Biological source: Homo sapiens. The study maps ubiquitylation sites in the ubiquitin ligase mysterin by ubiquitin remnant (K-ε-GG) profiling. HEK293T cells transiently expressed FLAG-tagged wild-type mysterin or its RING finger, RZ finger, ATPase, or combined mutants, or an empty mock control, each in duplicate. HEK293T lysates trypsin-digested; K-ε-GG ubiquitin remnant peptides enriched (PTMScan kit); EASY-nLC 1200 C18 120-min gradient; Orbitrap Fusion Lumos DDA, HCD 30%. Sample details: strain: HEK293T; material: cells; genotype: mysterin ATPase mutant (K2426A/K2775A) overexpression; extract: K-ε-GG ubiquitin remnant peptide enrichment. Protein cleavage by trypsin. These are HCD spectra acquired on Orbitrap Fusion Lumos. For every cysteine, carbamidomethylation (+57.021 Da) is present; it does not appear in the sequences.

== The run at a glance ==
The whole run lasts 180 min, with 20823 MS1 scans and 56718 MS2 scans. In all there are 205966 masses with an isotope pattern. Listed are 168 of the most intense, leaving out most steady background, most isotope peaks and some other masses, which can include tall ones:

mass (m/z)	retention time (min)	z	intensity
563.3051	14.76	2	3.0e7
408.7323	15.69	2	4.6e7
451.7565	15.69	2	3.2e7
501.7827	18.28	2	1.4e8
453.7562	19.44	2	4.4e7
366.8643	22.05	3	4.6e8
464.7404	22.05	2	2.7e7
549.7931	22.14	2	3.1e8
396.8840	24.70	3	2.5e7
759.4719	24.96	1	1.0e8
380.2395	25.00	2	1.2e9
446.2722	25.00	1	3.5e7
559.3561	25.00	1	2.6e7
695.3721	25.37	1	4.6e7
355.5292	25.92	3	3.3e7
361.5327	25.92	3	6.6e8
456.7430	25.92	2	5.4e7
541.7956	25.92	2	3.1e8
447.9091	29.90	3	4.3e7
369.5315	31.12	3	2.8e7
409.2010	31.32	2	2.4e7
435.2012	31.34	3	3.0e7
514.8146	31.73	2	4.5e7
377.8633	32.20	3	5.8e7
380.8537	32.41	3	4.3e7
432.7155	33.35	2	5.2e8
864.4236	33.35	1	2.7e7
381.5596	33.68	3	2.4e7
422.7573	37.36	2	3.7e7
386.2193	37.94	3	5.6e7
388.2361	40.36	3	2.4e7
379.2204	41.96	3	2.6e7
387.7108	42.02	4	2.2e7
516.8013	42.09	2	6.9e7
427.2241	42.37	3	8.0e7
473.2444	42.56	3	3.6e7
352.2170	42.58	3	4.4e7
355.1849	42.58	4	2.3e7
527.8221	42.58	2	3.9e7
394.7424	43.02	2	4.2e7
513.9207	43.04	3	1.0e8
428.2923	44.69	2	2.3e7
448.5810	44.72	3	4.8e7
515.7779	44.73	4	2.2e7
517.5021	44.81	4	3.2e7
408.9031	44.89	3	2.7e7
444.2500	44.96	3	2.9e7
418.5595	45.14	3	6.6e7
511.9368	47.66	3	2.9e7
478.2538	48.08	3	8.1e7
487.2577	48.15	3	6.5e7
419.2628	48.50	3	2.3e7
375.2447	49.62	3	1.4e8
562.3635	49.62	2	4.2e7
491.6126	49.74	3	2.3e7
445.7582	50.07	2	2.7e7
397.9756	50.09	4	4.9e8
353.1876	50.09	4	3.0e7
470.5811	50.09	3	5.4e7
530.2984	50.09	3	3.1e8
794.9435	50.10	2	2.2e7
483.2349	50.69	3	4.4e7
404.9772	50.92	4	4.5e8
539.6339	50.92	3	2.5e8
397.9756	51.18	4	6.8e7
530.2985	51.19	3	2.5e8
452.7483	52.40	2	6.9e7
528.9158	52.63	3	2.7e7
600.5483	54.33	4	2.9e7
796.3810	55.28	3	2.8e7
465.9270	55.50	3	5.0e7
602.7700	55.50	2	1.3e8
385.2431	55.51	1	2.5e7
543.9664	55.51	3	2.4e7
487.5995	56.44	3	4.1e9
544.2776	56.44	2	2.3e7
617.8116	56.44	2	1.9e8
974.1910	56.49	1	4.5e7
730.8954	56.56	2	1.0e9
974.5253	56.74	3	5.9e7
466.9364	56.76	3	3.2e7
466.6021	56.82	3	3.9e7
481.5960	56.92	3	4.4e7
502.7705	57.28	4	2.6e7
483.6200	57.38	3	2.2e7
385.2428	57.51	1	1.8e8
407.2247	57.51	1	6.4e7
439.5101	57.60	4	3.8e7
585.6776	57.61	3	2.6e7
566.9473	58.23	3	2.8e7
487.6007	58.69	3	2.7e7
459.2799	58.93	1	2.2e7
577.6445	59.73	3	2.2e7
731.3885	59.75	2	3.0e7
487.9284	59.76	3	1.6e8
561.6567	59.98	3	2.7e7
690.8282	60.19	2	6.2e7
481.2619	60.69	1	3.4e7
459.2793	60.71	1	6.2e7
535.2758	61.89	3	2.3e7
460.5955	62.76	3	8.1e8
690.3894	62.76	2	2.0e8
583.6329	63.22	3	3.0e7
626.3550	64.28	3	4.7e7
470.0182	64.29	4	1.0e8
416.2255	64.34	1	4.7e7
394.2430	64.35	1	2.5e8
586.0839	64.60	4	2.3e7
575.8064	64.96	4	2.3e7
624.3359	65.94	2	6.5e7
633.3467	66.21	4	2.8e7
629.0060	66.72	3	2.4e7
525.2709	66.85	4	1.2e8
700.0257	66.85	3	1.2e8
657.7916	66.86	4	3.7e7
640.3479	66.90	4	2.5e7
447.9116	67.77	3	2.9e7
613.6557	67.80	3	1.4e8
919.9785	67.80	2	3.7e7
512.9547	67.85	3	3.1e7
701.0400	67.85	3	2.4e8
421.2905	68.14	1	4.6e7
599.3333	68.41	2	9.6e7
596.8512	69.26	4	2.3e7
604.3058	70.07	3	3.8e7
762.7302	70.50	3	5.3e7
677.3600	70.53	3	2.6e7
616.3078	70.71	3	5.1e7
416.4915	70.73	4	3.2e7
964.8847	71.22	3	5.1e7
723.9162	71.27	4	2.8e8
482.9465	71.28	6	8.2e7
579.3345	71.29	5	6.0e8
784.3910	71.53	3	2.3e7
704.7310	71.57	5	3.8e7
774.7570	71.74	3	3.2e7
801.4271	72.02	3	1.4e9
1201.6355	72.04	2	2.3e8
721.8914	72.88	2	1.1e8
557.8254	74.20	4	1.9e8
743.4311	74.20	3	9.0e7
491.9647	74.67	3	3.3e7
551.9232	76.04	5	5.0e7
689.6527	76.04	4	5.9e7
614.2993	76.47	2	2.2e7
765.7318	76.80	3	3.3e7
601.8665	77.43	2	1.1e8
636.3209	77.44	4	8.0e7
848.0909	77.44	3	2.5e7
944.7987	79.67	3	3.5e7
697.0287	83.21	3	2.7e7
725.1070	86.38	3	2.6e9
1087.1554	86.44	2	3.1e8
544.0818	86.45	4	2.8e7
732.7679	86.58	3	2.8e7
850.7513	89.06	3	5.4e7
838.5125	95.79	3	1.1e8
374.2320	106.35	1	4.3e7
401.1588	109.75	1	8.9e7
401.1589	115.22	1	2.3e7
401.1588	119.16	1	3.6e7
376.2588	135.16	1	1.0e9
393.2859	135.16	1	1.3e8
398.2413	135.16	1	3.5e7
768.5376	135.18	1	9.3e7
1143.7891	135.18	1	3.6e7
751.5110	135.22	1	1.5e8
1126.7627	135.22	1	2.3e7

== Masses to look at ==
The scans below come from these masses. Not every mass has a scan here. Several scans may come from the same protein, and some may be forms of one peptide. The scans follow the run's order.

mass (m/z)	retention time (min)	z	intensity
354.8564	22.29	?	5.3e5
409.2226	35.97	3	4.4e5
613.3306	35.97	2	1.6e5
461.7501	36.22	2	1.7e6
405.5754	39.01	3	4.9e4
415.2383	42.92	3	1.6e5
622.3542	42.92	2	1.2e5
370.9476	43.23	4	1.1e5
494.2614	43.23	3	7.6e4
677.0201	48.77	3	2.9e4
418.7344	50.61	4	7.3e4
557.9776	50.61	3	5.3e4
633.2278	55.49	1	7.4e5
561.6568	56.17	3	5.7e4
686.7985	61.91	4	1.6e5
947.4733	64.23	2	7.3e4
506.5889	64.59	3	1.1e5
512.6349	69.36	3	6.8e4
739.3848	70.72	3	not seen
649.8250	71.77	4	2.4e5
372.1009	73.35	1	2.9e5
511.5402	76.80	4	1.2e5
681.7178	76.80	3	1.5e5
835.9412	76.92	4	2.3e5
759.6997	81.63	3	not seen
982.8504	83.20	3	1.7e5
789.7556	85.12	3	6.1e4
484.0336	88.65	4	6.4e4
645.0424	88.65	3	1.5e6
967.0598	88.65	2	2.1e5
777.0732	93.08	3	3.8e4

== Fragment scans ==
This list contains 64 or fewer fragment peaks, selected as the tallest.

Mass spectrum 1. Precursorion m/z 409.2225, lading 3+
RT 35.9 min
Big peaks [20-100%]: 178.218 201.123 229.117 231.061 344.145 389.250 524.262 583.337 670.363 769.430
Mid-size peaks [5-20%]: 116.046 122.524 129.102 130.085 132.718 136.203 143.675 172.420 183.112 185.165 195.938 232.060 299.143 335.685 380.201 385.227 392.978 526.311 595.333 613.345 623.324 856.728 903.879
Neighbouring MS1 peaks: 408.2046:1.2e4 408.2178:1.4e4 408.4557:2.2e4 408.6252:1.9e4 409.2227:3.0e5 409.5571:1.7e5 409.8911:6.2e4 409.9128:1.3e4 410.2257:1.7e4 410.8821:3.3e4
Peptide call: IDDIVSGHK(gg)K (99%)
Source protein: T-complex protein 1 subunit gamma (CCT3, P49368)
Ion assignments: 129.102: y(1)-H2O; 130.085: y(1)-NH3; 201.123: a(2); 229.117: b(2); 231.061: int(DD); 335.685: y(5)^2+; 344.145: b(3); 389.250: y(2); 526.311: y(3); 583.337: y(4); 670.363: y(5); 769.430: y(6)

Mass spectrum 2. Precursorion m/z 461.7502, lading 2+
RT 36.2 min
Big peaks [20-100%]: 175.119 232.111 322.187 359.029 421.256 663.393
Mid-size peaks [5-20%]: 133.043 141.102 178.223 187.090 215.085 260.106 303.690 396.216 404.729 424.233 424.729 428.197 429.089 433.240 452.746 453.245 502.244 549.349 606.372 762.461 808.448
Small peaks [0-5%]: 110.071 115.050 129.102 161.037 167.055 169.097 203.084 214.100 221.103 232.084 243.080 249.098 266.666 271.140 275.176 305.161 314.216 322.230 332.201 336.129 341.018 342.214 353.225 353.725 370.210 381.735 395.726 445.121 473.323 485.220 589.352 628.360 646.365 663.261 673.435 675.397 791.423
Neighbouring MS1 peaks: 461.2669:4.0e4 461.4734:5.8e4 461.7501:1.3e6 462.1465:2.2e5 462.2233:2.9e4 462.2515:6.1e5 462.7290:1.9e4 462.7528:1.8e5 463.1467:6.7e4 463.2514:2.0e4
Peptide call: unknown

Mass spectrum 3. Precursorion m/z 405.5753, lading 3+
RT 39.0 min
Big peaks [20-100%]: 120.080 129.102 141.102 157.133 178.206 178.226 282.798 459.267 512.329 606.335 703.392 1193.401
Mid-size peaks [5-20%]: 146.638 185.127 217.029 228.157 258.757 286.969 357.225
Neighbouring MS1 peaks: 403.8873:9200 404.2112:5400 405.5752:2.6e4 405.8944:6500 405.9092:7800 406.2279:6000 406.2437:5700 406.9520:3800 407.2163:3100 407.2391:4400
Peptide call: RLK(gg)PFGVQR (90%)
Source protein: Glyoxylate reductase/hydroxypyruvate reductase (GRHPR, Q9UBQ7)
Ion assignments: 120.080: immonium F; 459.267: y(4); 512.329: b(3); 606.335: y(5); 703.392: y(6)

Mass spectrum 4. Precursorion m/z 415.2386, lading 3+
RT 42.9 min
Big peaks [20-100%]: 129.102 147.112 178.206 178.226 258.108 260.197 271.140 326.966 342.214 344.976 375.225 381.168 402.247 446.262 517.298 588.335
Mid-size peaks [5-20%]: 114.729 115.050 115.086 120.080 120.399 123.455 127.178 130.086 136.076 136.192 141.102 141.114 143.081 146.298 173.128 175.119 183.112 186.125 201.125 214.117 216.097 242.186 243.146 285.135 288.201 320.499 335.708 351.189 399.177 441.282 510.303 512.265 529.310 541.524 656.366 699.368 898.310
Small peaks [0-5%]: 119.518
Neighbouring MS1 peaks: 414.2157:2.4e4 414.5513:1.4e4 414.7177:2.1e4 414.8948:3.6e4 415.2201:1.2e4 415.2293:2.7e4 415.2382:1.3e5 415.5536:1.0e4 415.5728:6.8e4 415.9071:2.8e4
Peptide call: VK(gg)VSQAAADLK (99%)
Source protein: Guanine nucleotide-binding protein G(I)/G(S)/G(O) subunit gamma-5 (GNG5, P63218) (or a close relative)
Ion assignments: 129.102: y(1)-H2O; 130.086: y(1)-NH3; 147.112: y(1); 214.117: int(AAA); 242.186: y(2)-H2O; 258.108: int(AAD); 260.197: y(2); 271.140: int(QAA); 342.214: b(2); 375.225: y(3); 441.282: b(3); 446.262: y(4); 510.303: b(4)-H2O; 517.298: y(5); 588.335: y(6); 656.366: b(5); 699.368: y(7)-NH3

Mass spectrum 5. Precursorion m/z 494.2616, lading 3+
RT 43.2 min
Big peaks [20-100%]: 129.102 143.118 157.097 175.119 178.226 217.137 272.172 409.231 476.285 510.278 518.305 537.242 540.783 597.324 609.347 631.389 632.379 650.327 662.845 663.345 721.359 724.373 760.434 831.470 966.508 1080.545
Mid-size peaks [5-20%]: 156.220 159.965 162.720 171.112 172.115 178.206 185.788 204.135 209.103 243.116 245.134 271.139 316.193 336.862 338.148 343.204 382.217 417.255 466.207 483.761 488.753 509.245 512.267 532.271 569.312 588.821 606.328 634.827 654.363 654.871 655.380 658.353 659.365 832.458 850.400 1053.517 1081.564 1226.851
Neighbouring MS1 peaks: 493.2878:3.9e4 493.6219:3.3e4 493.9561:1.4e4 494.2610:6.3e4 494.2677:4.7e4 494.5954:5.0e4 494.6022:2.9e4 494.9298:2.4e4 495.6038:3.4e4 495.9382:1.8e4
Peptide call: GVMINK(gg)DVTHPR (99%)
Source protein: T-complex protein 1 subunit gamma (CCT3, P49368)
Ion assignments: 129.102: a(2); 157.097: b(2); 175.119: y(1); 272.172: y(2); 409.231: y(3); 483.761: y(7)^2+; 510.278: y(4); 532.271: y(8)-NH3^2+; 540.783: y(8)^2+; 597.324: y(9)^2+; 609.347: y(5); 662.845: y(10)^2+; 663.345: y(10)^2+ isotope; 724.373: y(6); 966.508: y(7); 1080.545: y(8)

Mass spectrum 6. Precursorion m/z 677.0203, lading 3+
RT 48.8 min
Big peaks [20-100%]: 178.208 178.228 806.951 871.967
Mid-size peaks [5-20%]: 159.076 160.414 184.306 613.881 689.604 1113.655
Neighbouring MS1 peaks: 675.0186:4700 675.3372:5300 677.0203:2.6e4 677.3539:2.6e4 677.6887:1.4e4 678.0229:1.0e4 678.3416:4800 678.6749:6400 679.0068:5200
Peptide call: SAEEEAADLPTKPTK(gg)ISK (25%) / SAEEEAADLPTK(gg)PTKISK (25%) / SAEEEAADLPTKPTKISK(gg) (5%)
These differ only in where the modification sits.
Source protein: PEST proteolytic signal-containing nuclear protein (PCNP, Q8WW12), if the peptide is right
Ion assignments for the leading candidate: 159.076: b(2); 613.881: y(10)^2+; 806.951: y(14)^2+; 1113.655: y(9)

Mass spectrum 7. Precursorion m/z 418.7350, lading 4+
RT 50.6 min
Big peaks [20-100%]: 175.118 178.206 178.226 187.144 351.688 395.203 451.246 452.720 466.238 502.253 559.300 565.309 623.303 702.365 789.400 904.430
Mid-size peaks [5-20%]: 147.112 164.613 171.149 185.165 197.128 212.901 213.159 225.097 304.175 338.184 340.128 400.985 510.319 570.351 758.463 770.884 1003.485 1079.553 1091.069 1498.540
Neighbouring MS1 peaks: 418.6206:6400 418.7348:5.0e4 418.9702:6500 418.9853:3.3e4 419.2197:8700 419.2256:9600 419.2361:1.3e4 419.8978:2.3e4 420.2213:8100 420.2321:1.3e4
Peptide call: LTK(gg)LVVDSHVQYR (99%)
Source protein: Pre-mRNA-processing-splicing factor 8 (PRPF8, Q6P2Q9)
Ion assignments: 175.118: y(1); 185.165: int(LV-CO); 187.144: a(2); 197.128: b(2)-H2O; 213.159: int(LV); 225.097: int(SH); 338.184: y(2); 340.128: int(DSH); 351.688: y(5)^2+; 395.203: y(6)^2+; 452.720: y(7)^2+; 466.238: y(3); 502.253: y(8)^2+; 565.309: y(4); 570.351: b(4); 702.365: y(5); 789.400: y(6); 904.430: y(7); 1003.485: y(8)

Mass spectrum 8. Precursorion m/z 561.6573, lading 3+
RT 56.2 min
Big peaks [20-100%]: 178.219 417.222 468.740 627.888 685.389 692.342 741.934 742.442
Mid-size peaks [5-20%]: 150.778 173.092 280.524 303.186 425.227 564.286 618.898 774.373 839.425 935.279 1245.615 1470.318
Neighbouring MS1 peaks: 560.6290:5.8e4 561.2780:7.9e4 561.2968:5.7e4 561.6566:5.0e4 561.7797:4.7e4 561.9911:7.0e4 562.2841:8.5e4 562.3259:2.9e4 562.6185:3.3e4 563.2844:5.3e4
Peptide call: AELDGTILK(gg)SRPLR (60%)
Source protein: Paraspeckle component 1 (PSPC1, Q8WXF1), if the peptide is right
Ion assignments: 173.092: a(2); 627.888: y(10)^2+; 685.389: y(11)^2+; 741.934: y(12)^2+; 742.442: y(12)^2+ isotope

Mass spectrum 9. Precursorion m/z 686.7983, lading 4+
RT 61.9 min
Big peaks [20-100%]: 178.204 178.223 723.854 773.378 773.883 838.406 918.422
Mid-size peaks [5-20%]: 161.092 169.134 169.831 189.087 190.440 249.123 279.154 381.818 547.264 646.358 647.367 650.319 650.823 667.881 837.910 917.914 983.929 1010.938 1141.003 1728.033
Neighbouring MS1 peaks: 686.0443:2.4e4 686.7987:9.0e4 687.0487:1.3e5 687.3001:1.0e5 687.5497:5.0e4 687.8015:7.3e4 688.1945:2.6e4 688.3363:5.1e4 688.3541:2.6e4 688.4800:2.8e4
Peptide call: TSFEDGSGECEVFCK(gg)NHPAPFSK (90%)
Source protein: Heat shock 70 kDa protein 4L (HSPA4L, O95757)
Ion assignments: 161.092: a(2); 189.087: b(2); 646.358: y(6); 650.319: y(10)^2+; 650.823: y(10)^2+ isotope; 723.854: y(11)^2+; 773.378: y(12)^2+; 773.883: y(12)^2+ isotope; 837.910: y(13)^2+; 917.914: y(14)^2+; 1010.938: y(16)^2+

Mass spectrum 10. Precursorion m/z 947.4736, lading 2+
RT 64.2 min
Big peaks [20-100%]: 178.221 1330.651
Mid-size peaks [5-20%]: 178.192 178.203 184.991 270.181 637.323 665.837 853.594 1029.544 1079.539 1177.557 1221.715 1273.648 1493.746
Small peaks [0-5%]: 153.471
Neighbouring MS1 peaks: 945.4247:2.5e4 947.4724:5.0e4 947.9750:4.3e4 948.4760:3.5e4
Peptide call: GVLMYGPPGCGK(gg)TMLAK (75%) / GVLMYGPPGCGKTMLAK(gg) (10%)
These differ only in where the modification sits.
Source protein: 26S proteasome regulatory subunit 6B (PSMC4, P43686)
Ion assignments for the leading candidate: 270.181: b(3); 637.323: y(11)^2+; 665.837: y(12)^2+; 1079.539: y(9); 1273.648: y(11); 1330.651: y(12); 1493.746: y(13)

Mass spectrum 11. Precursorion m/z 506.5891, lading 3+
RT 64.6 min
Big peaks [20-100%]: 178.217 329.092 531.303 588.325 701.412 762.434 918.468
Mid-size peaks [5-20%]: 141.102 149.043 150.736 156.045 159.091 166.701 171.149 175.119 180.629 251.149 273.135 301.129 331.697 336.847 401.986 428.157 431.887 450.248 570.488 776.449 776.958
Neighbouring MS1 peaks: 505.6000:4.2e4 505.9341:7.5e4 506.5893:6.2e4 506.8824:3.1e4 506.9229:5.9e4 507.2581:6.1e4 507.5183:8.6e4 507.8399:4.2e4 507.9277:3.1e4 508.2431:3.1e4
Peptide call: EGCVEK(gg)IGGWLR (90%)
Source protein: CD63 antigen (CD63, P08962)
Ion assignments: 159.091: immonium W; 175.119: y(1); 301.129: int(GGW); 329.092: b(3)-H2O; 428.157: b(4)-H2O; 531.303: y(4); 588.325: y(5); 701.412: y(6)

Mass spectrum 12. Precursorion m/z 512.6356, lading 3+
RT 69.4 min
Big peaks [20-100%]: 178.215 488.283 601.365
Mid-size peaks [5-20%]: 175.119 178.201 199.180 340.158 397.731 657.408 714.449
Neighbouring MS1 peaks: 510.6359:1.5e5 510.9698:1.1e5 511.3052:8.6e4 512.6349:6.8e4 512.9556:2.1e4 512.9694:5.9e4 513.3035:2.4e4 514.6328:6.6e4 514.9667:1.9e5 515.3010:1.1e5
Peptide call: HDTK(gg)LLILALER (90%)
Source protein: Pre-mRNA-processing-splicing factor 8 (PRPF8, Q6P2Q9)
Ion assignments: 175.119: y(1); 488.283: y(4); 601.365: y(5); 714.449: y(6)

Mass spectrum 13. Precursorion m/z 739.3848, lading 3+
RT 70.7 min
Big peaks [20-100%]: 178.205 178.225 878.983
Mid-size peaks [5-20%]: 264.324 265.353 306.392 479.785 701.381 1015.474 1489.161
Peptide call: WSEGTTPQKKLECLKEPGK (40%)
Source protein: Calcium-binding tyrosine phosphorylation-regulated protein (CABYR, O75952), if the peptide is right
Ion assignments: 878.983: y(15)^2+; 1015.474: b(9)

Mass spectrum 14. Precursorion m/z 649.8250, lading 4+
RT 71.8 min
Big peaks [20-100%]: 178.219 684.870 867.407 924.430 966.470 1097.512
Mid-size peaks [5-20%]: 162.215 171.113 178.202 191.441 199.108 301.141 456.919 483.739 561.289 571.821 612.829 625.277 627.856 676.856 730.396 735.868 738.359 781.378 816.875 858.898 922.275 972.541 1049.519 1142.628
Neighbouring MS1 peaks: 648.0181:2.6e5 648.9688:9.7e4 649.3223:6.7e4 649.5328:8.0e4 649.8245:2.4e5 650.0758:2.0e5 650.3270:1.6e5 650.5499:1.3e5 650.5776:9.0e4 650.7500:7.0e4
Peptide call: AAVMHDILDMMPEGIK(gg)QNK(gg)AR (40%)
Source protein: Pre-mRNA-processing-splicing factor 8 (PRPF8, Q6P2Q9), if the peptide is right
Ion assignments: 171.113: int(AV); 456.919: y(10)^3+; 483.739: b(9)^2+; 571.821: y(8)^2+; 625.277: b(6); 684.870: y(10)^2+; 730.396: y(5); 738.359: b(7); 966.470: b(9); 972.541: y(6); 1097.512: b(10); 1142.628: y(8)

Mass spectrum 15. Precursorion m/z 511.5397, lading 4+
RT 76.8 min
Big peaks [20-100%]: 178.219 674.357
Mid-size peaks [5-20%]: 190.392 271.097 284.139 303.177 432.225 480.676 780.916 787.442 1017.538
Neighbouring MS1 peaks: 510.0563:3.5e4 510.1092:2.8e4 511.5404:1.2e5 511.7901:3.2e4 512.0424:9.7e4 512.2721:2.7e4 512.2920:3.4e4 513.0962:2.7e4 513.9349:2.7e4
Peptide call: GALLKPWLFTEIK(gg)EQR (90%)
Source protein: tRNA-dihydrouridine(47) synthase [NAD(P)(+)]-like (DUS3L, Q96G46)
Ion assignments: 303.177: y(2); 432.225: y(3); 674.357: y(4); 780.916: y(11)^2+; 787.442: y(5); 1017.538: y(7)

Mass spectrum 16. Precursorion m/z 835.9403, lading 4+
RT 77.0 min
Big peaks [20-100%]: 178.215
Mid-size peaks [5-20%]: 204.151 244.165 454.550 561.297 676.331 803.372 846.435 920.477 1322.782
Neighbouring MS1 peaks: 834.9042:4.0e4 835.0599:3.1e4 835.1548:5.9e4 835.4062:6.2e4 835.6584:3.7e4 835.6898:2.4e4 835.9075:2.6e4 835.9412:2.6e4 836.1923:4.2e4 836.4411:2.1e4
Peptide call: VEK(gg)FGDLILKATEPQMVLFNLYDDWLK selected as M+1 (35%) / VEKFGDLILK(gg)ATEPQMVLFNLYDDWLK selected as M+1 (20%)
These differ only in where the modification sits.
Source protein: Pre-mRNA-processing-splicing factor 8 (PRPF8, Q6P2Q9), if the peptide is right
Ion assignments for the leading candidate: 561.297: y(4); 676.331: y(5)

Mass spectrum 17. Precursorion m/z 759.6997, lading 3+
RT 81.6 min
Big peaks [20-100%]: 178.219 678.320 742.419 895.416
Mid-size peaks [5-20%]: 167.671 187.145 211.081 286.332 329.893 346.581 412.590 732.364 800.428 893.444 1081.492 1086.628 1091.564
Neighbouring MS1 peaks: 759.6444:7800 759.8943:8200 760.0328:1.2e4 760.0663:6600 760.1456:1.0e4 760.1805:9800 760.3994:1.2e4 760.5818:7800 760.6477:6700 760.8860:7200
Peptide call: ITDAYLDQYLWYEADK(gg)R (60%)
Source protein: Pre-mRNA-processing-splicing factor 8 (PRPF8, Q6P2Q9), if the peptide is right
Ion assignments: 187.145: a(2); 732.364: y(5); 895.416: y(6); 1081.492: y(7)

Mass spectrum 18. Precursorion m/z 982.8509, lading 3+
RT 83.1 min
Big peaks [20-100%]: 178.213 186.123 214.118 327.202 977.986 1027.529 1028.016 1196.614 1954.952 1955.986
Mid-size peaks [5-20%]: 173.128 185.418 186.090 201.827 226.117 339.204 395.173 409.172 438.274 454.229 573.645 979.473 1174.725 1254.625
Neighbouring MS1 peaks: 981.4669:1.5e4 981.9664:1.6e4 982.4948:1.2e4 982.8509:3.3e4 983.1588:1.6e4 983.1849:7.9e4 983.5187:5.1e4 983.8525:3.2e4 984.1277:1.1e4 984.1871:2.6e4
Peptide call: NVLLDPQLVPGGGASEMAVAHALTEK(gg)SK (40%) / NVLLDPQLVPGGGASEMAVAHALTEKSK(gg) (20%)
These differ only in where the modification sits.
Source protein: T-complex protein 1 subunit gamma (CCT3, P49368), if the peptide is right
Ion assignments for the leading candidate: 186.123: a(2); 214.118: b(2); 226.117: int(PQ); 327.202: b(3); 339.204: int(PQL); 438.274: int(PQLV); 454.229: int(LDPQ); 977.986: y(19)^2+; 1027.529: y(20)^2+; 1196.614: y(23)^2+; 1954.952: y(19)

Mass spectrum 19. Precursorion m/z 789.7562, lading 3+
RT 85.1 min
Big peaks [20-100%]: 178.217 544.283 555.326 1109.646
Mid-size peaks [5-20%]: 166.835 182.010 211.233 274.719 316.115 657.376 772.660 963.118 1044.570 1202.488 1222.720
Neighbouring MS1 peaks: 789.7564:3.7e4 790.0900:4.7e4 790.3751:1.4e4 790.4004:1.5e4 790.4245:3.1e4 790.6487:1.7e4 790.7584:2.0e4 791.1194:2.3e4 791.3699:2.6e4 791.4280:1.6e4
Peptide call: DAEAEGLSGTTLLPK(gg)LIPSGAGR (60%)
Source protein: Prenylated Rab acceptor protein 1 (RABAC1, Q9UI14), if the peptide is right
Ion assignments: 316.115: b(3); 544.283: y(6); 555.326: y(10)^2+; 657.376: y(7); 1109.646: y(10); 1222.720: y(11)

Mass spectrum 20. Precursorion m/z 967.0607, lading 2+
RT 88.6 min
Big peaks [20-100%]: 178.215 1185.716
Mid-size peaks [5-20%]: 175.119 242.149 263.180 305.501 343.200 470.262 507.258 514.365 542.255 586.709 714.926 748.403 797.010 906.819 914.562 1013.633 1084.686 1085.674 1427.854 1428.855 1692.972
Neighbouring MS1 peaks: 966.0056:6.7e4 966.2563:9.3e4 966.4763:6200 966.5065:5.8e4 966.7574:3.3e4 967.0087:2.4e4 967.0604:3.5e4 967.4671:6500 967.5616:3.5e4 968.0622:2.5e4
Peptide call: LQTYK(gg)TAVETAVLLLR (99%)
Source protein: T-complex protein 1 subunit gamma (CCT3, P49368)
Ion assignments: 175.119: y(1); 242.149: b(2); 343.200: b(3); 507.258: int(TYK(gg)); 514.365: y(4); 748.403: b(5); 914.562: y(8); 1013.633: y(9); 1084.686: y(10); 1185.716: y(11); 1427.854: y(12); 1428.855: y(12) isotope

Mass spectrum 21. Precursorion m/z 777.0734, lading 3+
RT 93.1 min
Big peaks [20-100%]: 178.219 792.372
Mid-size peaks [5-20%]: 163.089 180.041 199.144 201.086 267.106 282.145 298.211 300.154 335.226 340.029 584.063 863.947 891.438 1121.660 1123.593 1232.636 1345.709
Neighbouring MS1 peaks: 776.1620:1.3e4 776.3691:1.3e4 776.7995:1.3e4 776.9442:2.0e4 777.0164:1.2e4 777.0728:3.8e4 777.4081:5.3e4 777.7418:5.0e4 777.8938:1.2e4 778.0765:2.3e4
Peptide call: EAVVNTQELLDLLVK(gg)CENK (90%)
Source protein: Pre-mRNA-processing-splicing factor 8 (PRPF8, Q6P2Q9)
Ion assignments: 201.086: b(2); 267.106: y(4)-NH3^2+; 282.145: b(3)-H2O; 300.154: b(3); 792.372: y(5); 891.438: y(6); 1232.636: y(9); 1345.709: y(10)

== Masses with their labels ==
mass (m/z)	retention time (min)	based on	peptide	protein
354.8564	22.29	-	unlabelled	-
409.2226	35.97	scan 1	IDDIVSGHK(gg)K	CCT3
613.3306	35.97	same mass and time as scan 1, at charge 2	IDDIVSGHK(gg)K	CCT3
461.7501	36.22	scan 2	unlabelled	-
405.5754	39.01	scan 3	RLK(gg)PFGVQR	GRHPR
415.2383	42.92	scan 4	VK(gg)VSQAAADLK	GNG5 (or a close relative)
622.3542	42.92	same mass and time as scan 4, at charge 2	VK(gg)VSQAAADLK	GNG5 (or a close relative)
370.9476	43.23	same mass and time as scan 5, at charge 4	GVMINK(gg)DVTHPR	CCT3
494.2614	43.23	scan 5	GVMINK(gg)DVTHPR	CCT3
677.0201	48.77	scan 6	SAEEEAADLPTKPTK(gg)ISK (only a guess)	PCNP, if the peptide is right
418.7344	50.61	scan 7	LTK(gg)LVVDSHVQYR	PRPF8
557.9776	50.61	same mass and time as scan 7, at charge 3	LTK(gg)LVVDSHVQYR	PRPF8
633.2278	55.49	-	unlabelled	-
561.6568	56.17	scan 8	AELDGTILK(gg)SRPLR (uncertain)	PSPC1, if the peptide is right
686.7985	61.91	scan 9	TSFEDGSGECEVFCK(gg)NHPAPFSK	HSPA4L
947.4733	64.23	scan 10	GVLMYGPPGCGK(gg)TMLAK (site uncertain)	PSMC4
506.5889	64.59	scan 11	EGCVEK(gg)IGGWLR	CD63
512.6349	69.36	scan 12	HDTK(gg)LLILALER	PRPF8
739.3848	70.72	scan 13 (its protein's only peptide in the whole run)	WSEGTTPQKKLECLKEPGK (only a guess)	CABYR, if the peptide is right (rests on one peptide)
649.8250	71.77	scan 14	AAVMHDILDMMPEGIK(gg)QNK(gg)AR (only a guess)	PRPF8, if the peptide is right
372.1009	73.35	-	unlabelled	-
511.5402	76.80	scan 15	GALLKPWLFTEIK(gg)EQR	DUS3L
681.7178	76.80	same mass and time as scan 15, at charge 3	GALLKPWLFTEIK(gg)EQR	DUS3L
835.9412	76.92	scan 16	VEK(gg)FGDLILKATEPQMVLFNLYDDWLK selected as M+1 (only a guess)	PRPF8, if the peptide is right
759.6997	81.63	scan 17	ITDAYLDQYLWYEADK(gg)R (uncertain)	PRPF8, if the peptide is right
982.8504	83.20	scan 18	NVLLDPQLVPGGGASEMAVAHALTEK(gg)SK (only a guess)	CCT3, if the peptide is right
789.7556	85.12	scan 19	DAEAEGLSGTTLLPK(gg)LIPSGAGR (uncertain)	RABAC1, if the peptide is right
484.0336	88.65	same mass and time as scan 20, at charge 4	LQTYK(gg)TAVETAVLLLR	CCT3
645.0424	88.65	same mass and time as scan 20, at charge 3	LQTYK(gg)TAVETAVLLLR	CCT3
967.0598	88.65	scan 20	LQTYK(gg)TAVETAVLLLR	CCT3
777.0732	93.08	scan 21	EAVVNTQELLDLLVK(gg)CENK	PRPF8

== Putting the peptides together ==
- Scans 1, 5 and 20: 3 peptides of T-complex protein 1 subunit gamma (CCT3, P49368). These scans cover residues 217-228 and 503-528 of its 545 residues. Scan 18 may belong here too.
- Scans 7, 12 and 21: 3 peptides of Pre-mRNA-processing-splicing factor 8 (PRPF8, Q6P2Q9). These scans cover residues 553-565, 834-845 and 1276-1294 of its 2335 residues. Scans 14, 16 and 17 may belong here too.